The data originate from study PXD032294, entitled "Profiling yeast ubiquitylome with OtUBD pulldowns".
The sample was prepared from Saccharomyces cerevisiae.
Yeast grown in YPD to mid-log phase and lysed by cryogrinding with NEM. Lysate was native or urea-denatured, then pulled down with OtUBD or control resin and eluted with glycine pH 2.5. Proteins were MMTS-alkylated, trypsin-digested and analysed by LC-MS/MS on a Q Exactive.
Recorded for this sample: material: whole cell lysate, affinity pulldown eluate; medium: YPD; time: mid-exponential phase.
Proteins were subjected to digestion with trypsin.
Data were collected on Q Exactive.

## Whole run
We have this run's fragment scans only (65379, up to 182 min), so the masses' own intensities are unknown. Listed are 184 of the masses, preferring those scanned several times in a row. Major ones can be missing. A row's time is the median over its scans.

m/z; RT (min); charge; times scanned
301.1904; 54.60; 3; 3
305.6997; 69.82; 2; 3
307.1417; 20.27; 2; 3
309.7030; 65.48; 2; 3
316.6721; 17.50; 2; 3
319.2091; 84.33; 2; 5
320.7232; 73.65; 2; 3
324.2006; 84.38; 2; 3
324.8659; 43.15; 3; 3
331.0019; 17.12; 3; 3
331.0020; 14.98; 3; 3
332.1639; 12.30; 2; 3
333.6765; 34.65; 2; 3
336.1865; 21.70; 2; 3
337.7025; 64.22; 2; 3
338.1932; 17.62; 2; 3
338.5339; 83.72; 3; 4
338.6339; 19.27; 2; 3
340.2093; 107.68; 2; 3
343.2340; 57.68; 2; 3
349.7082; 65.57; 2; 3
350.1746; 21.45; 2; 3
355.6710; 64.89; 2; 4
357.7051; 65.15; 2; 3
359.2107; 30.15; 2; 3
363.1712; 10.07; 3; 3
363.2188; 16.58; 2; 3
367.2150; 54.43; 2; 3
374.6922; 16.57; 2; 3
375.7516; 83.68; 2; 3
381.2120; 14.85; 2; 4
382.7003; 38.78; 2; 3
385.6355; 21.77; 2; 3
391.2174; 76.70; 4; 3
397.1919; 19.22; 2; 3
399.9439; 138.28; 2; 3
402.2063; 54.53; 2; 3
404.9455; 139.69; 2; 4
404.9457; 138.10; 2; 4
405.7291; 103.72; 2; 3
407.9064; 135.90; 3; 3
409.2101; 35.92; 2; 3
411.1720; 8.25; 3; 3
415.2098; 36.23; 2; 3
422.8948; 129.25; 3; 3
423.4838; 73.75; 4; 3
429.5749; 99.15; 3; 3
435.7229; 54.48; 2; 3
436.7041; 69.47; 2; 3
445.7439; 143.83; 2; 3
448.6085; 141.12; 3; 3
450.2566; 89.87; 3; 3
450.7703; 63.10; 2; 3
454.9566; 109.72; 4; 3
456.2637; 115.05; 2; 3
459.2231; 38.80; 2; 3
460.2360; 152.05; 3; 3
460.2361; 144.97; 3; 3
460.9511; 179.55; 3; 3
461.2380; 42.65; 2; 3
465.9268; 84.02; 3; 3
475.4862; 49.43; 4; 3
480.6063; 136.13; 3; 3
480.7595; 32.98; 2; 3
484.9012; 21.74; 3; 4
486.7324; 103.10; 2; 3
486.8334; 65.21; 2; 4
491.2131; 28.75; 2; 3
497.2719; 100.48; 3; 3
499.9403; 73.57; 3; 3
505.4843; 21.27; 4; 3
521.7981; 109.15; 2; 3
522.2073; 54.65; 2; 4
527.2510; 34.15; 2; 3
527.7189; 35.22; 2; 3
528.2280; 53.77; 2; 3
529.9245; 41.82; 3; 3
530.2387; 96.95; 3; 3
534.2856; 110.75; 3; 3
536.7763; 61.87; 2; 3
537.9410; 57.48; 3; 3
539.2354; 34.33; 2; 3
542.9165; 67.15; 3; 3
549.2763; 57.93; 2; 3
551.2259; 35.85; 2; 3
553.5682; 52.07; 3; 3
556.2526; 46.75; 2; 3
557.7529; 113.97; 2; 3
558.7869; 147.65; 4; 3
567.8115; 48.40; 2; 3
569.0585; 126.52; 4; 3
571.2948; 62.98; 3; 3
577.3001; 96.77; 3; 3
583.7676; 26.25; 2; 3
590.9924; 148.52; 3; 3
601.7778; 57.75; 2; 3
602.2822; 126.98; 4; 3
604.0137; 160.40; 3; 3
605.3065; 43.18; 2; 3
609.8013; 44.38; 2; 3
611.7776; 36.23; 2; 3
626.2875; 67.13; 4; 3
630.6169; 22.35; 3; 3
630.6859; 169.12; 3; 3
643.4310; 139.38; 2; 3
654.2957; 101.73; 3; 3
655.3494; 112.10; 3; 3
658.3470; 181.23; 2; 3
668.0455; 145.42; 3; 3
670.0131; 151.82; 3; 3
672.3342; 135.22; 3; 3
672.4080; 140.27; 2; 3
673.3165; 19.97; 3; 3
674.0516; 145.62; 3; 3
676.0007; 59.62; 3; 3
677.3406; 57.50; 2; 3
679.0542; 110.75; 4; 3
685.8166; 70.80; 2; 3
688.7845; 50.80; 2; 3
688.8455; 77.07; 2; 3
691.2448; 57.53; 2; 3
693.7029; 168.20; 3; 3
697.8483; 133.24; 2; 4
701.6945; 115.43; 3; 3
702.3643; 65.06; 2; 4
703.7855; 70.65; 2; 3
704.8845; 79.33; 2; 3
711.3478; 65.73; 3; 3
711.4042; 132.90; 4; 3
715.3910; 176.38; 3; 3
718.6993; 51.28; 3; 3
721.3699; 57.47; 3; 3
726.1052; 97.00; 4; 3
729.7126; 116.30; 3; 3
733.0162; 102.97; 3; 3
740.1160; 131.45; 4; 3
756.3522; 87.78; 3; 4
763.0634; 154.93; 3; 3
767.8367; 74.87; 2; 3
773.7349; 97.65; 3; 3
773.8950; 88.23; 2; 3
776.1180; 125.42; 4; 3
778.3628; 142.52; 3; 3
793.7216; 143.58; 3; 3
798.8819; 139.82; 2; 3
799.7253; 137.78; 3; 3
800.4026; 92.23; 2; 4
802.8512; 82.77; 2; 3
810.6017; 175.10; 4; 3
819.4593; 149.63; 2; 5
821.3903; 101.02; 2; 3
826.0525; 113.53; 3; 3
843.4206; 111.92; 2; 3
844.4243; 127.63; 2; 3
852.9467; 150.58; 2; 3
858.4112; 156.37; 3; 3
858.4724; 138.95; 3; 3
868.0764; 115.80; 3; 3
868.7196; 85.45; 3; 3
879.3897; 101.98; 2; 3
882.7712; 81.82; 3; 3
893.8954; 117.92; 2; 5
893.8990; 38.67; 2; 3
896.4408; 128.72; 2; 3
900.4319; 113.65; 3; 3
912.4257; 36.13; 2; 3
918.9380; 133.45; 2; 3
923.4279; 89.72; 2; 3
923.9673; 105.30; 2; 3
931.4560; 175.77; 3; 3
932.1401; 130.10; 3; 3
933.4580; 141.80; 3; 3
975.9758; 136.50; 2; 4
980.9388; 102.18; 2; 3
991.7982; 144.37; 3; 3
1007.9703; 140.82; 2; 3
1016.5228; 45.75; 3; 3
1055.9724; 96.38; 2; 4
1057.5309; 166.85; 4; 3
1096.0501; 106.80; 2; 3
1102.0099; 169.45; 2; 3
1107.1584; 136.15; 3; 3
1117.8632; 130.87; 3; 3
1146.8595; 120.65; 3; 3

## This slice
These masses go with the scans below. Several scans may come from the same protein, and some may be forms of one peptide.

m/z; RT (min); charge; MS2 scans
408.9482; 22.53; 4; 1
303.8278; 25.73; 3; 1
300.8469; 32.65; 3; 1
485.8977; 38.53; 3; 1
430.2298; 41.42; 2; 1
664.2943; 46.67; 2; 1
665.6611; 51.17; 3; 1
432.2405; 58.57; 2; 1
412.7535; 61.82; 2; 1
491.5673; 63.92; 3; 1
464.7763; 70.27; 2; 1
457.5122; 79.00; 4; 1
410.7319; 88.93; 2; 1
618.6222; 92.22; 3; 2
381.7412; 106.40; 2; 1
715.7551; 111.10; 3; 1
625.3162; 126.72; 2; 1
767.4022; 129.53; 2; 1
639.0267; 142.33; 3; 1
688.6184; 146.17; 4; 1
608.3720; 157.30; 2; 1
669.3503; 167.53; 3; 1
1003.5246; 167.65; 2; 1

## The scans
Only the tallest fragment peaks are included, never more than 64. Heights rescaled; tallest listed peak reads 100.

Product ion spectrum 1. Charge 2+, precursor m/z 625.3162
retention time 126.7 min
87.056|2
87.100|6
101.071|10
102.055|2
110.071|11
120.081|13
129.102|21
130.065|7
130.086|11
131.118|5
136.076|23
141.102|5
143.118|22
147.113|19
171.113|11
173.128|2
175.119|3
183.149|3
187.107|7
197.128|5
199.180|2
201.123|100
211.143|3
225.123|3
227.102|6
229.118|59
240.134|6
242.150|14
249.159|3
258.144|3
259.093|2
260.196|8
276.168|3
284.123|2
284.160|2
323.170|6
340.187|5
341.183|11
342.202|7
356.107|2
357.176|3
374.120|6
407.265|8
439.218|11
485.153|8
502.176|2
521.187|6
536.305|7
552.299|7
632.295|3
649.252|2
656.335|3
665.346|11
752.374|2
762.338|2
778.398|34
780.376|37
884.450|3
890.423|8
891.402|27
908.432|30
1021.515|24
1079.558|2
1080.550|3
Assignments:
  147.113 y1 +K
  260.196 y2 +L
  407.265 y3 +F
  536.305 y4 +E
  665.346 y5 +E
  780.376 y6 +D
  908.432 y7 +Q
  1021.515 y8 +L
  229.118 b2 +DL
  342.202 b3 +L
  129.102 y1-H2O
  130.086 y1-NH3
  890.423 y7-H2O
  891.402 y7-NH3
  201.123 a2
  242.150 internal LQ
  259.093 internal EE
  356.107 internal DEE-H2O
  357.176 internal LQD
  374.120 internal DEE
  502.176 internal QDEE
  521.187 internal DEEF
  101.071 immonium Q
  102.055 immonium E
  120.081 immonium F
Putative IDs:
  DLLQDEEFLK (confidence 0.99)
From: Sterol O-acyltransferase 1 (ARE1, P25628)

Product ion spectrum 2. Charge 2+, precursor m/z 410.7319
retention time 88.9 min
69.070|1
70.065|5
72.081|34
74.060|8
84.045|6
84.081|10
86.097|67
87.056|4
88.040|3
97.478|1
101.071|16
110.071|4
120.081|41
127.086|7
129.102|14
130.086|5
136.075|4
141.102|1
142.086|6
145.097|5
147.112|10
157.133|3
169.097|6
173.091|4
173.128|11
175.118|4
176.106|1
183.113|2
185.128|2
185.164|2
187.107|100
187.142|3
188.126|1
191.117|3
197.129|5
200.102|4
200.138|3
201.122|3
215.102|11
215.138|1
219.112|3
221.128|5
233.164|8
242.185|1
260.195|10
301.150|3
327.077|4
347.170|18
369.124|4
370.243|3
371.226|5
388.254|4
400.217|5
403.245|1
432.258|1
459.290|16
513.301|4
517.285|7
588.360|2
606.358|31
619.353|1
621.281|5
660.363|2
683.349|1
Assignments:
  147.112 y1 +K
  260.195 y2 +L
  388.254 y3 +Q
  459.290 y4 +A
  606.358 y5 +F
  215.102 b2 +DV
  129.102 y1-H2O
  130.086 y1-NH3
  242.185 y2-H2O
  370.243 y3-H2O
  371.226 y3-NH3
  88.040 a1
  187.107 a2
  191.117 internal FA-CO
  200.102 internal AQ
  219.112 internal FA
  347.170 internal FAQ
  72.081 immonium V
  84.045 immonium Q-NH3
  84.081 immonium K-NH3
  86.097 immonium L/I
  101.071 immonium Q
  120.081 immonium F
Putative IDs:
  DVFAQLK (confidence 0.99)
From: Enhancer of mRNA-decapping protein 3 (EDC3, P39998)

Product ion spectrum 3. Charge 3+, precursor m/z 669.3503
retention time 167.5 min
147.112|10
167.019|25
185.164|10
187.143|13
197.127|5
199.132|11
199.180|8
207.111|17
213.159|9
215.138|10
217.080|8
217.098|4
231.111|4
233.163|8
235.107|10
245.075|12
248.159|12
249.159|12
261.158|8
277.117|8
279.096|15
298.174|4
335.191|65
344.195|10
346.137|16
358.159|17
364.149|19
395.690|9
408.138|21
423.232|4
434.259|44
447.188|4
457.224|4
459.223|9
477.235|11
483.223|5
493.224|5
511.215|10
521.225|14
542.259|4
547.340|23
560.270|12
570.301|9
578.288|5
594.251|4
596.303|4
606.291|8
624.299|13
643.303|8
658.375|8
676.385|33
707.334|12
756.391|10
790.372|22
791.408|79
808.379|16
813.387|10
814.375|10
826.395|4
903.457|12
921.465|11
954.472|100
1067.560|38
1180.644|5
Assignments:
  147.112 y1 +K
  248.159 y2 +T
  335.191 y3 +S
  434.259 y4 +V
  547.340 y5 +I
  676.385 y6 +E
  791.408 y7 +D
  954.472 y8 +Y
  1067.560 y9 +L
  1180.644 y10 +L
  235.107 b2 +FS
  364.149 b3 +E
  511.215 b4 +F
  624.299 b5 +L
  826.395 b7 +TT
  658.375 y6-H2O
  217.098 b2-H2O
  346.137 b3-H2O
  606.291 b5-H2O
  707.334 b6-H2O
  808.379 b7-H2O
  921.465 b8-H2O
  207.111 a2
  483.223 a4
  596.303 a5
  185.164 internal IV-CO
  187.143 internal LT-CO
  197.127 internal LT-H2O
  213.159 internal IV
  215.138 internal LT
  217.080 internal SE
  233.163 internal FL-CO
  245.075 internal DE
  261.158 internal FL
  277.117 internal EF
  279.096 internal YD
  358.159 internal DEI
  408.138 internal YDE
  457.224 internal DEIV
  477.235 internal SEFL
  521.225 internal LYDE
Putative IDs:
  FSEFLTTLLYDEIVSTK (confidence 0.99)
From: Malate synthase 1 (MLS1, P30952)

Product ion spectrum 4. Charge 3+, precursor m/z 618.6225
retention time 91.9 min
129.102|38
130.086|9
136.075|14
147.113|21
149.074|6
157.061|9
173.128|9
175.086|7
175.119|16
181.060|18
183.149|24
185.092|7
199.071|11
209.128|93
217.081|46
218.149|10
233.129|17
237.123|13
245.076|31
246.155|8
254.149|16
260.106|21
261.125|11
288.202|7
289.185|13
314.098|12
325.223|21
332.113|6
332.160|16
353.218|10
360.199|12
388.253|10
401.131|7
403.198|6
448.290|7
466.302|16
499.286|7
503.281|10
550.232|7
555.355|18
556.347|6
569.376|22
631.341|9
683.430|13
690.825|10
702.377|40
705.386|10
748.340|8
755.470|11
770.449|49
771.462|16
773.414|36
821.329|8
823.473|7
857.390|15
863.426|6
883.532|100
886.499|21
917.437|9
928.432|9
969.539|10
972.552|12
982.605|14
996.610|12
Assignments:
  147.113 y1 +K
  218.149 y2 +A
  289.185 y3 +A
  388.253 y4 +V
  503.281 y5 +D
  631.341 y6 +Q
  702.377 y7 +A
  773.414 y8 +A
  886.499 y9 +L
  245.076 b2 +DE
  332.113 b3 +S
  821.329 b8
  129.102 y1-H2O
  130.086 y1-NH3
  969.539 y10-CH4SO
  314.098 b3-H2O
  401.131 b4-H2O
  217.081 a2
  332.160 internal PYA
  403.198 internal PYAA
  550.232 internal PYAAM(ox)
  136.075 immonium Y
Putative IDs:
  DESSPYAAM(ox)LAAQDVAAK (confidence 0.99)
From: Small ribosomal subunit protein uS11A (RPS14A, P06367) (or a close relative)

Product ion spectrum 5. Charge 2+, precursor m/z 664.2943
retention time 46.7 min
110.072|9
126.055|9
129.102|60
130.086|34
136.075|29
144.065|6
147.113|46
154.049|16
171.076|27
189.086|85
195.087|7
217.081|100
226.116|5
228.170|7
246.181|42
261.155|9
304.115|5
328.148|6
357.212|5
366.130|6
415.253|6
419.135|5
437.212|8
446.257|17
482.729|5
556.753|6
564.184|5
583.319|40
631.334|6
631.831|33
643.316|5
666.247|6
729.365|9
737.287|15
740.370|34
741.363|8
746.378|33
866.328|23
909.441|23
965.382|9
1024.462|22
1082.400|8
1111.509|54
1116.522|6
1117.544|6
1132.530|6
Assignments:
  147.113 y1 +K
  246.181 y2 +V
  446.257 y4 +AE
  583.319 y5 +H
  746.378 y6 +Y
  909.441 y7 +Y
  1024.462 y8 +D
  1111.509 y9 +S
  217.081 b2 +SE
  304.115 b3 +S
  419.135 b4 +D
  1082.400 b9
  129.102 y1-H2O
  130.086 y1-NH3
  228.170 y2-H2O
  357.212 y3-H2O
  729.365 y6-NH3
  564.184 b5-H2O
  189.086 a2
  366.130 internal SDY
  437.212 internal HAEV
  110.072 immonium H
  136.075 immonium Y
Putative IDs:
  SESDYYHAEVK (confidence 0.99)
From: Protein CCC1 (CCC1, P47818)

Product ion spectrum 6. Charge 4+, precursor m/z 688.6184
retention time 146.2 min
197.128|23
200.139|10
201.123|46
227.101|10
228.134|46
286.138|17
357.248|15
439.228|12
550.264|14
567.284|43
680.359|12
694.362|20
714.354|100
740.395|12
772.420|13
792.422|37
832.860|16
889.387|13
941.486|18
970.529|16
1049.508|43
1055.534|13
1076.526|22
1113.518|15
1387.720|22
Assignments:
  439.228 y3 +TYR
  567.284 y4 +Q
  714.354 y5 +F
  941.486 y7 +NL
  1055.534 y8 +N
  1387.720 b13
  694.362 b13^2+
  792.422 b15^2+ +PV
  550.264 y4-NH3
  197.128 internal VP
  200.139 internal IN-CO
  227.101 internal PE
  228.134 internal IN
Putative IDs:
  LPLHDKETPEGAVPVINNLFQTYR (confidence 0.90)
From: Endonuclease CUE2 (CUE2, P36075)

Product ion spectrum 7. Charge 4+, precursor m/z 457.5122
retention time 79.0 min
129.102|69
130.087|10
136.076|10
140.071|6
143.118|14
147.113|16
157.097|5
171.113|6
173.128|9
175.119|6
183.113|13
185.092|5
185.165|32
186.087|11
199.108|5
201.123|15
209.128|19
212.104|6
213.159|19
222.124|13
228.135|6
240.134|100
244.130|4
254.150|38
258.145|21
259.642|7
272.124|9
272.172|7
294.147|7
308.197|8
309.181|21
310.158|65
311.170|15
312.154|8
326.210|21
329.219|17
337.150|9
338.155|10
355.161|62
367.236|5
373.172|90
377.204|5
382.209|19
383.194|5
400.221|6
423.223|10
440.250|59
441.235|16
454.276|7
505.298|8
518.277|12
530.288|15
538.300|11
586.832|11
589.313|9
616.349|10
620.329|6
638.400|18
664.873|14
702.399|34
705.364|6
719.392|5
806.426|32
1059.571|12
Assignments: -
Putative IDs: unknown

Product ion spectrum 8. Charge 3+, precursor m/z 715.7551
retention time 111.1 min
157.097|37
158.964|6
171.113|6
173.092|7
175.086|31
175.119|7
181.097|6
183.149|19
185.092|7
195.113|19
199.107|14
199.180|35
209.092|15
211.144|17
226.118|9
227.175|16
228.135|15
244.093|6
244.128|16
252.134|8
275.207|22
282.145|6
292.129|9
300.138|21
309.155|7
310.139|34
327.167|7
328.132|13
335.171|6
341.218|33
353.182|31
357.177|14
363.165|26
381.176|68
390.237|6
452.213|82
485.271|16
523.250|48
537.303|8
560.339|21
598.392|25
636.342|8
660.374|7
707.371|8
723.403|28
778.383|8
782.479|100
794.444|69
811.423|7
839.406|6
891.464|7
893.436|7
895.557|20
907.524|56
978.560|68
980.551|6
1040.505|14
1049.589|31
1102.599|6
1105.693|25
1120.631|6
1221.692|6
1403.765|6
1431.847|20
Assignments: -
Putative IDs: unknown

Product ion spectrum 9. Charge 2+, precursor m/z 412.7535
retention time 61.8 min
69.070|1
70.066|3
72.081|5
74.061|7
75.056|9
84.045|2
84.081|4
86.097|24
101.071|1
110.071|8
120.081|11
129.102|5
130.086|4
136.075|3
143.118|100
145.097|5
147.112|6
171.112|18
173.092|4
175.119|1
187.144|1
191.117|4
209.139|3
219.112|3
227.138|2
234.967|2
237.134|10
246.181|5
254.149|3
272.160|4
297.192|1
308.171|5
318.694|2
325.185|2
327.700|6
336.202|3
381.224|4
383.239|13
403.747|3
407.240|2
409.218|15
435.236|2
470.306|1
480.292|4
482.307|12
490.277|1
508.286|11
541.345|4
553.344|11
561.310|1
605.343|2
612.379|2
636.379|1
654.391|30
Assignments:
  147.112 y1 +K
  246.181 y2 +V
  383.239 y3 +H
  482.307 y4 +V
  553.344 y5 +A
  654.391 y6 +T
  327.700 y6^2+
  171.112 b2 +GI
  272.160 b3 +T
  129.102 y1-H2O
  130.086 y1-NH3
  636.379 y6-H2O
  318.694 y6-H2O^2+
  254.149 b3-H2O
  325.185 b4-H2O
  561.310 b6-H2O
  143.118 a2
  403.747 p-H2O^2+
  145.097 internal TA-CO
  173.092 internal TA
  209.139 internal VH-CO
  237.134 internal VH
  308.171 internal AVH
  336.202 internal VHV
  407.240 internal AVHV
  409.218 internal TAVH
  72.081 immonium V
  74.061 immonium T
  84.081 immonium K-NH3
  86.097 immonium L/I
  110.071 immonium H
Putative IDs:
  GITAVHVK (confidence 0.99)
From: Small ribosomal subunit protein uS11A (RPS14A, P06367) (or a close relative)

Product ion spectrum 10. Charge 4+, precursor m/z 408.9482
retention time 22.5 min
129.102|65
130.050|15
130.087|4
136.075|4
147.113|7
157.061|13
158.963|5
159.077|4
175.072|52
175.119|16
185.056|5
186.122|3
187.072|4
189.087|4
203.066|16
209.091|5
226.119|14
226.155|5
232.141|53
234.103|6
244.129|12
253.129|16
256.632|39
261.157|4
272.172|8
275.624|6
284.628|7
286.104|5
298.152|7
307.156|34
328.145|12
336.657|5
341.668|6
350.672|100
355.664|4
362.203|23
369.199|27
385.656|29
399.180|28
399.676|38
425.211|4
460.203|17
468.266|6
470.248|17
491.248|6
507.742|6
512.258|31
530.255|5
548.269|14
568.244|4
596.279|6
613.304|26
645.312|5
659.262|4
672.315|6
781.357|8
Assignments:
  147.113 y1 +K
  261.157 y2 +N
  362.203 y3 +T
  491.248 y4 +E
  548.269 y5 +G
  244.129 b2 +DK
  460.203 b4 +SE
  507.742 b9^2+
  129.102 y1-H2O
  130.087 y1-NH3
  530.255 y5-H2O
  226.119 b2-H2O
Putative IDs:
  DKSEAPKEEAGETNK (confidence 0.90)
From: Heat shock protein 42 (HSP42, Q12329)

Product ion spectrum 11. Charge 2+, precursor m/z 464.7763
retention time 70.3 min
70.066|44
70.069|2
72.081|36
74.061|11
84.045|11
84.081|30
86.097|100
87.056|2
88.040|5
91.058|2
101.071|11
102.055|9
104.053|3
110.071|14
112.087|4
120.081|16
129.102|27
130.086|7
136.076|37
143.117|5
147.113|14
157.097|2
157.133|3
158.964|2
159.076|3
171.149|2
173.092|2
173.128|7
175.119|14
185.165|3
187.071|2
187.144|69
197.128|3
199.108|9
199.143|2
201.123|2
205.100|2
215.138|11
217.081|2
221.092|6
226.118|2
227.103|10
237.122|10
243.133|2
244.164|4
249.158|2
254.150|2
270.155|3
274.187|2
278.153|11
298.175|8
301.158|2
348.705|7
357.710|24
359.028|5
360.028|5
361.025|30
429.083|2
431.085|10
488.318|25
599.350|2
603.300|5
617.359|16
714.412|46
Assignments:
  175.119 y1 +R
  274.187 y2 +V
  488.318 y4 +TI
  617.359 y5 +E
  714.412 y6 +P
  357.710 y6^2+
  215.138 b2 +TI
  599.350 y5-H2O
  348.705 y6-H2O^2+
  197.128 b2-H2O
  74.061 a1
  187.144 a2
  199.108 internal PE-CO
  227.103 internal PE
  70.066 immonium P
  72.081 immonium V
  84.045 immonium E-H2O
  86.097 immonium L/I
  102.055 immonium E
  112.087 immonium R-NH3
Putative IDs:
  TIPETIVR (confidence 0.99)
From: Phospholipid-transporting ATPase NEO1 (NEO1, P40527)

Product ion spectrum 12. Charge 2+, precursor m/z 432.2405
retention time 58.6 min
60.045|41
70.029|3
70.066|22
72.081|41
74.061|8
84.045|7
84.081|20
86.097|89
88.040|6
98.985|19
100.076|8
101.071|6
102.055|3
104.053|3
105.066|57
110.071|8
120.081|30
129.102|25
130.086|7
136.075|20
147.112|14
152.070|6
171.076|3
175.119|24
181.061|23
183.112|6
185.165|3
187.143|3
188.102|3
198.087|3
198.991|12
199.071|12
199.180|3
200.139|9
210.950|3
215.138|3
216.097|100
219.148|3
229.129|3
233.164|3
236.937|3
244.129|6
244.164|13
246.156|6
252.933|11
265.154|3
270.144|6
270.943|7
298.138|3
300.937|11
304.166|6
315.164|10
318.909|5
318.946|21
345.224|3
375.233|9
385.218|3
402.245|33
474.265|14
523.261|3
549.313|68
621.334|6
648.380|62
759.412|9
Assignments:
  175.119 y1 +R
  246.156 y2 +A
  345.224 y3 +V
  402.245 y4 +G
  549.313 y5 +F
  648.380 y6 +V
  216.097 b2 +SQ
  315.164 b3 +V
  229.129 y2-NH3
  385.218 y4-NH3
  759.412 y7-NH3
  198.087 b2-H2O
  199.071 b2-NH3
  298.138 b3-NH3
  60.045 a1
  188.102 a2
  304.166 internal VFG
  72.081 immonium V
  84.045 immonium Q-NH3
  101.071 immonium Q
  120.081 immonium F
Putative IDs:
  SQVFGVAR (confidence 0.99)
From: Small ribosomal subunit protein uS11A (RPS14A, P06367) (or a close relative)

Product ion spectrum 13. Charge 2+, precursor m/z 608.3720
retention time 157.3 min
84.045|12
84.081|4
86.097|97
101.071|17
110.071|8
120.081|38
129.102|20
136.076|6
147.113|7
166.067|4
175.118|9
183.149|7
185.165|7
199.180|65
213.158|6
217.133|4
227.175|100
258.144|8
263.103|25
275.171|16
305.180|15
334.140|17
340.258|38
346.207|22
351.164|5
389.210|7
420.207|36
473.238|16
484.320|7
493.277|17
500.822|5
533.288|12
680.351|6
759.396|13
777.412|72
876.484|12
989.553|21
Assignments: -
Putative IDs: no peptide assigned

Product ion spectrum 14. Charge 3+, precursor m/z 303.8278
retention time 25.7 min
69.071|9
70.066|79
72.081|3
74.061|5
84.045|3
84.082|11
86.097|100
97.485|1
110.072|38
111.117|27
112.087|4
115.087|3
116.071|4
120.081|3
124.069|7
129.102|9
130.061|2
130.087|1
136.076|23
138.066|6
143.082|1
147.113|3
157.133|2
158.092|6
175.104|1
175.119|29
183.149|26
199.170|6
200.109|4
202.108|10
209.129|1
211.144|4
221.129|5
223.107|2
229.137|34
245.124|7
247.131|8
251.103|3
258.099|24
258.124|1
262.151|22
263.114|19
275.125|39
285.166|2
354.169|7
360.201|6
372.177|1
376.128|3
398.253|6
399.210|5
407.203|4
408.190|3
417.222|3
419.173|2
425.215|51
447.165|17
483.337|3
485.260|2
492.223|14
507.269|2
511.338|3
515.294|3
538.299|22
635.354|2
Assignments:
  175.119 y1 +R
  262.151 y2 +S
  425.215 y3 +Y
  538.299 y4 +L
  635.354 y5 +P
  275.125 b2 +HH
  138.066 b2^2+
  372.177 b3 +P
  485.260 b4 +L
  158.092 y1-NH3
  245.124 y2-NH3
  407.203 y3-H2O
  408.190 y3-NH3
  354.169 b3-H2O
  247.131 a2
  183.149 internal PL-CO
  211.144 internal PL
  223.107 internal YS-CO
  251.103 internal YS
  70.066 immonium P
  86.097 immonium L/I
  110.072 immonium H
  112.087 immonium R-NH3
  136.076 immonium Y
Putative IDs:
  HHPLYSR (confidence 0.99)
From: Heat shock protein 42 (HSP42, Q12329)

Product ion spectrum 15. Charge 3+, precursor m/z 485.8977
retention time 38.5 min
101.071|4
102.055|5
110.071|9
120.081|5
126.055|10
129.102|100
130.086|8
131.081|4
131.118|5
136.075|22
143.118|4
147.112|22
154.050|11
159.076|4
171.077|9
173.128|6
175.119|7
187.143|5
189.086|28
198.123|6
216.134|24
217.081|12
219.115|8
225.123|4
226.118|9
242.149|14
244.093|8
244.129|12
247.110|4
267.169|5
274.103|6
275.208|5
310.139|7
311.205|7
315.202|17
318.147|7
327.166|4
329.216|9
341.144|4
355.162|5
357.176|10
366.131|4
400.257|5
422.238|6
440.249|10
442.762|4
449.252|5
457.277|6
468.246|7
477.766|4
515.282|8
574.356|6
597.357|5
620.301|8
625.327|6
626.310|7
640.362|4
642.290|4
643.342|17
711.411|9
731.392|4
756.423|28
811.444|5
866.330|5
Compared with scan 5, this peptide measures about 128.10 Da heavier. Shared peaks include that scan's b2 and y1. Moved by the same mass: scan 5's y4 to 574.356 (y5 here), y5 to 711.411 (y6 here).
Assignments:
  147.112 y1 +K
  275.208 y2 +K
  574.356 y5 +AEV
  711.411 y6 +H
  620.301 y10^2+
  217.081 b2 +SE
  129.102 y1-H2O
  130.086 y1-NH3
  189.086 a2
  366.131 internal SDY
  102.055 immonium E
  110.071 immonium H
  136.075 immonium Y
Putative IDs:
  SESDYYHAEVKK (confidence 0.90)
From: Protein CCC1 (CCC1, P47818)

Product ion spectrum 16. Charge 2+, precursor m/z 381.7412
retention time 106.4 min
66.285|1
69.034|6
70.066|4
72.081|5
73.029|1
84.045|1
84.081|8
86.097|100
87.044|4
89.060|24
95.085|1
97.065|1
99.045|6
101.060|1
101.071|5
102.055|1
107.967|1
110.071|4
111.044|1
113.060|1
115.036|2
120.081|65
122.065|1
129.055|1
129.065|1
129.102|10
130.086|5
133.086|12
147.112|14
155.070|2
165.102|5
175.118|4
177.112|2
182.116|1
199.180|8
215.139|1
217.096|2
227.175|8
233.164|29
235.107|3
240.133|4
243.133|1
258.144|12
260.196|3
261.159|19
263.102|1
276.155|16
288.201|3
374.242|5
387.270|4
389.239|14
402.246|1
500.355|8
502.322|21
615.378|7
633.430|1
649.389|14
Assignments: -
Putative IDs: unassigned

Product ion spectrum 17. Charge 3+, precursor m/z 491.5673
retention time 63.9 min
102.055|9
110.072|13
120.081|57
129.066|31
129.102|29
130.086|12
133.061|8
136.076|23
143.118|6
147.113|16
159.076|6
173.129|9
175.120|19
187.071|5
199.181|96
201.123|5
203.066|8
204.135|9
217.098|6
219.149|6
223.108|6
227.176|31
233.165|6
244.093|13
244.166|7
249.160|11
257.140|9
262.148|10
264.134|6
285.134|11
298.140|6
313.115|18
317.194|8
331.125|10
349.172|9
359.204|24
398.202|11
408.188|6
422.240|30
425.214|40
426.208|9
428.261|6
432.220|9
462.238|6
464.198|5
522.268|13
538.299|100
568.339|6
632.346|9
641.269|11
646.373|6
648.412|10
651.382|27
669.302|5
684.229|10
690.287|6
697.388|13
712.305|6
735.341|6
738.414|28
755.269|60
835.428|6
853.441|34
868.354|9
Assignments:
  175.120 y1 +R
  262.148 y2 +S
  359.204 y3 +P
  522.268 y4 +Y
  669.302 y5 +M(ox)
  641.269 b11-NH3^2+
  102.055 immonium E
  120.081 immonium F
  136.076 immonium Y
Putative IDs:
  FNEKDGLM(ox)YPSR (confidence 0.90)
From: UDP-N-acetylglucosamine--dolichyl-phosphate N-acetylglucosaminephosphotransferase (ALG7, P07286)
Probable co-eluting peptide: GADSIIYSR [z=2] - b2 129.066, b3 244.093, b4 331.125, y3 425.214, y4 538.299, y5 651.382, y6 738.414, y7 853.441

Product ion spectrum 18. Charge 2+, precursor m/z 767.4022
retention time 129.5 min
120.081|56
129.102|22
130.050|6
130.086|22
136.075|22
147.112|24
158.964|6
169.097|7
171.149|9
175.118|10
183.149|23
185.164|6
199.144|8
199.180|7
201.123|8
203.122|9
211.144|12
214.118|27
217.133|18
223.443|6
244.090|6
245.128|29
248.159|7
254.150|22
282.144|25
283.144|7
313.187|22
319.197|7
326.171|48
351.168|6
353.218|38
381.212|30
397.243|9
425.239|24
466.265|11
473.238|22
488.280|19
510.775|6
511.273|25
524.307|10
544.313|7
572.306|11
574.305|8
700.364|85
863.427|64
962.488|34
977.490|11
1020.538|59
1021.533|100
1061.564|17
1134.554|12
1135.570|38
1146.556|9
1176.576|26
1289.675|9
Assignments:
  147.112 y1 +K
  488.280 y4 +NNL
  700.364 y6 +PD
  863.427 y7 +Y
  962.488 y8 +V
  1061.564 y9 +V
  1176.576 y10 +D
  1289.675 y11 +L
  245.128 b2 +FP
  473.238 b4 +LD
  572.306 b5 +V
  129.102 y1-H2O
  130.086 y1-NH3
  217.133 a2
  544.313 a5
  326.171 internal PLD
  425.239 internal PLDV
  524.307 internal PLDVV
  120.081 immonium F
  136.075 immonium Y
Putative IDs:
  FPLDVVYPDNNLK (confidence 0.99)
From: Ubiquitin carboxyl-terminal hydrolase 14 (UBP14, P38237)

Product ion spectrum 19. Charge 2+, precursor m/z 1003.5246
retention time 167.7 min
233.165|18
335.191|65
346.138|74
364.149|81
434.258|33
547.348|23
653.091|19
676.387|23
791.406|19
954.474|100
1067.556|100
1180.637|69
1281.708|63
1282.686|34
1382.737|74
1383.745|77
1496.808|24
The same neutral mass as scan 3, at another charge and at about the same time. The peaks in common include scan 3's y3, y4, y5, y6, y7, y8, y9 and y10.
Assignments:
  335.191 y3 +STK
  434.258 y4 +V
  547.348 y5 +I
  676.387 y6 +E
  791.406 y7 +D
  954.474 y8 +Y
  1067.556 y9 +L
  1180.637 y10 +L
  1281.708 y11 +T
  1382.737 y12 +T
  364.149 b3 +FSE
  346.138 b3-H2O
  1383.745 y12 isotope
Putative IDs:
  FSEFLTTLLYDEIVSTK (confidence 0.99)
From: Malate synthase 1 (MLS1, P30952)

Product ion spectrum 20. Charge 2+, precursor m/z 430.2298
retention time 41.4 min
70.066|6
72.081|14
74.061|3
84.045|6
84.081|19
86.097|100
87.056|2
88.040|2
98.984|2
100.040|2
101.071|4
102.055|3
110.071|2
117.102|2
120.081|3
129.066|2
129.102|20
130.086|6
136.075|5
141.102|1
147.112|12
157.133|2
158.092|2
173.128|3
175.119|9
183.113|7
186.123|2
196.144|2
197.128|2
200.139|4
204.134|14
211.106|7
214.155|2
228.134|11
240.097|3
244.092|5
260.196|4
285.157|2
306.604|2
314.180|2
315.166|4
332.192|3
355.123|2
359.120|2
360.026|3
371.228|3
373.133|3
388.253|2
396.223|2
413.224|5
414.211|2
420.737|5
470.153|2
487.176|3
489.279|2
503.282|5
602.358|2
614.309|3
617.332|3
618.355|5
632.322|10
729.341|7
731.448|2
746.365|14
Assignments:
  147.112 y1 +K
  260.196 y2 +L
  388.253 y3 +Q
  503.282 y4 +D
  632.322 y5 +E
  746.365 y6 +N
  228.134 b2 +LN
  129.102 y1-H2O
  130.086 y1-NH3
  371.228 y3-NH3
  614.309 y5-H2O
  729.341 y6-NH3
  211.106 b2-NH3
  200.139 a2
  244.092 internal NE
  355.123 internal EDQ-H2O
  359.120 internal NED
  373.133 internal EDQ
  487.176 internal NEDQ
  84.045 immonium E-H2O
  84.081 immonium K-NH3
  86.097 immonium L/I
  87.056 immonium N
  88.040 immonium D
  101.071 immonium Q
  102.055 immonium E
Putative IDs:
  LNEDQLK (confidence 0.90)
  LNEDQIK (confidence 0.05)
The sequence fits with Ile and with Leu.
From: Malate dehydrogenase, cytoplasmic (MDH2, P22133) (or a close relative)

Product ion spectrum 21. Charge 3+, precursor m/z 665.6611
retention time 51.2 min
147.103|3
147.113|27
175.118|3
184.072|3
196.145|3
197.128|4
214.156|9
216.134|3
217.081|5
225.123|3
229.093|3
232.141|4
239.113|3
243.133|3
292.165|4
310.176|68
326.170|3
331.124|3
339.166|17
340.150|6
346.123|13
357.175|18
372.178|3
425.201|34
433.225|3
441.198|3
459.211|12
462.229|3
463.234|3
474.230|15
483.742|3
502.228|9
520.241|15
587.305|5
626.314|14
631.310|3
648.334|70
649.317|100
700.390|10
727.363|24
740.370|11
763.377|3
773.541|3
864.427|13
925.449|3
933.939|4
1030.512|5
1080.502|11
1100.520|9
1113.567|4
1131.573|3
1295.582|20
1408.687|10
Assignments:
  147.113 y1 +K
  310.176 y2 +Y
  626.314 y6
  727.363 y7 +T
  864.427 y8 +H
  1080.502 y10 +DT
  1295.582 y12 +SQ
  1408.687 y13 +I
  933.939 y17^2+
  216.134 b2 +KS
  587.305 b5 +EEL
  700.390 b6 +I
  1030.512 b9 +SQD
  1131.573 b10 +T
  292.165 y2-H2O
  474.230 y9-H2O^2+
  740.370 b14-H2O^2+
  331.124 internal SQD
  346.123 internal SEE
  372.178 internal EEL
  459.211 internal SEEL
Putative IDs:
  KSEELISQDTHTGASTYK (confidence 0.99)
From: 60S ribosomal export protein NMD3 (NMD3, P38861)

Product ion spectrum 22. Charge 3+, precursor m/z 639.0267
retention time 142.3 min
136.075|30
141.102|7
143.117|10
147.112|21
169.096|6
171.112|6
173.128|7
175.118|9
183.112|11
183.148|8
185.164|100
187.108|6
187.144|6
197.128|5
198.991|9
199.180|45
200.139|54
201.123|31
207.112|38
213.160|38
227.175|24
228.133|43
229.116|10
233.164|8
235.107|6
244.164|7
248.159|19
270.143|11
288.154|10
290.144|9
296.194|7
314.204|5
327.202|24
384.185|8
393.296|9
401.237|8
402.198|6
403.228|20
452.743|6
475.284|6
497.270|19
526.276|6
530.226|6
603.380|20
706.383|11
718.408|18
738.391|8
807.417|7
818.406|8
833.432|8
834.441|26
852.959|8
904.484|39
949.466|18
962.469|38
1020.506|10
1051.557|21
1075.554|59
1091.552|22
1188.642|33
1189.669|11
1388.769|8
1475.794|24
Assignments:
  147.112 y1 +K
  248.159 y2 +T
  475.284 y4 +NI
  603.380 y5 +K
  718.408 y6 +D
  833.432 y7 +D
  962.469 y8 +E
  1075.554 y9 +I
  1188.642 y10 +L
  1388.769 y12 +SL
  1475.794 y13 +S
  738.391 y13^2+
  213.160 b2 +VL
  327.202 b3 +N
  185.164 a2
  270.143 internal ISS-H2O
  288.154 internal ISS
  296.194 internal SLL-H2O
  314.204 internal SLL
  401.237 internal ISSL
  402.198 internal NISS
Putative IDs:
  VLNISSLLIEDDKNITK (confidence 0.99)
From: Endonuclease CUE2 (CUE2, P36075)

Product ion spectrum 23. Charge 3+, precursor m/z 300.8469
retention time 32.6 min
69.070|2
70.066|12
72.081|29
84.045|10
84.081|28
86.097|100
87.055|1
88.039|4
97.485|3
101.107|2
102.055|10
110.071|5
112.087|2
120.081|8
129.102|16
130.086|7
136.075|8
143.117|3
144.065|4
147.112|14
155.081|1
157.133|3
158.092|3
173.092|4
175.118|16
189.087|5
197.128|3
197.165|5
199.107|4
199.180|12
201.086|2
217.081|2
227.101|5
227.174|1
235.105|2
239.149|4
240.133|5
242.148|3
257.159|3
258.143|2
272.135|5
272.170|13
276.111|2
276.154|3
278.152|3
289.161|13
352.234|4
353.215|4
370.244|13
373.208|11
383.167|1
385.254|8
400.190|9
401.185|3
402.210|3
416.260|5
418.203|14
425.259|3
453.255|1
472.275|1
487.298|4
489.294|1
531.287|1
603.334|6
Assignments:
  175.118 y1 +R
  289.161 y2 +N
  418.203 y3 +E
  531.287 y4 +L
  257.159 b2 +KQ
  370.244 b3 +L
  158.092 y1-NH3
  272.135 y2-NH3
  400.190 y3-H2O
  239.149 b2-H2O
  240.133 b2-NH3
  120.081 b2-H2O^2+
  352.234 b3-H2O
  353.215 b3-NH3
  101.107 a1
  199.180 internal LL-CO
  227.174 internal LL
  242.148 internal QL
  84.045 immonium E-H2O
  84.081 immonium K-NH3
  86.097 immonium L/I
  87.055 immonium N
  102.055 immonium E
  112.087 immonium R-NH3
Putative IDs:
  KQLLENR (confidence 0.99)
From: Malate synthase 1 (MLS1, P30952) (or a close relative)

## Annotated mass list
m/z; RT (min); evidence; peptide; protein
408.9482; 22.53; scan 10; DKSEAPKEEAGETNK; HSP42
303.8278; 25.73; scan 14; HHPLYSR; HSP42
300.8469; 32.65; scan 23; KQLLENR; MLS1 (or a close relative)
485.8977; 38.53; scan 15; SESDYYHAEVKK; CCC1
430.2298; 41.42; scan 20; LNEDQLK; MDH2 (or a close relative)
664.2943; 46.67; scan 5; SESDYYHAEVK; CCC1
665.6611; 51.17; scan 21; KSEELISQDTHTGASTYK; NMD3
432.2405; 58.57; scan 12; SQVFGVAR; RPS14A (or a close relative)
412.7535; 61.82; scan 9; GITAVHVK; RPS14A (or a close relative)
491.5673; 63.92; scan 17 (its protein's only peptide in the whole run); FNEKDGLM(ox)YPSR; ALG7 (rests on one peptide)
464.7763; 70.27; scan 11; TIPETIVR; NEO1
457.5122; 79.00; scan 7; not assigned; -
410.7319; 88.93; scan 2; DVFAQLK; EDC3
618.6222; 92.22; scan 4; DESSPYAAM(ox)LAAQDVAAK; RPS14A (or a close relative)
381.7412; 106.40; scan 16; not assigned; -
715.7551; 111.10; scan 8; not assigned; -
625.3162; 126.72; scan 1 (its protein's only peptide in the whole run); DLLQDEEFLK; ARE1 (rests on one peptide)
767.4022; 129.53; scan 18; FPLDVVYPDNNLK; UBP14
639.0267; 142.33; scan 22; VLNISSLLIEDDKNITK; CUE2
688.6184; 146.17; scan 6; LPLHDKETPEGAVPVINNLFQTYR; CUE2
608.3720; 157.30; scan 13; not assigned; -
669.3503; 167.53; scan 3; FSEFLTTLLYDEIVSTK; MLS1
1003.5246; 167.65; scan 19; FSEFLTTLLYDEIVSTK; MLS1

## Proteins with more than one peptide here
- Scans 3, 19 and 23: 2 peptides of Malate synthase 1 (MLS1, P30952). These scans cover residues 52-58 and 529-545 of its 554 residues. 1 of the peptides could also come from a close relative.
- Scans 4, 9 and 12: 3 peptides of Small ribosomal subunit protein uS11A (RPS14A, P06367). These scans cover residues 11-18, 53-70 and 75-82 of its 137 residues. Each could also come from a close relative.
- Scans 5 and 15: 2 peptides of Protein CCC1 (CCC1, P47818). These scans cover residues 156-167 of its 322 residues.
- Scans 6 and 22: 2 peptides of Endonuclease CUE2 (CUE2, P36075). These scans cover residues 267-283 and 323-346 of its 443 residues.
- Scans 10 and 14: 2 peptides of Heat shock protein 42 (HSP42, Q12329). These scans cover residues 55-61 and 180-194 of its 375 residues.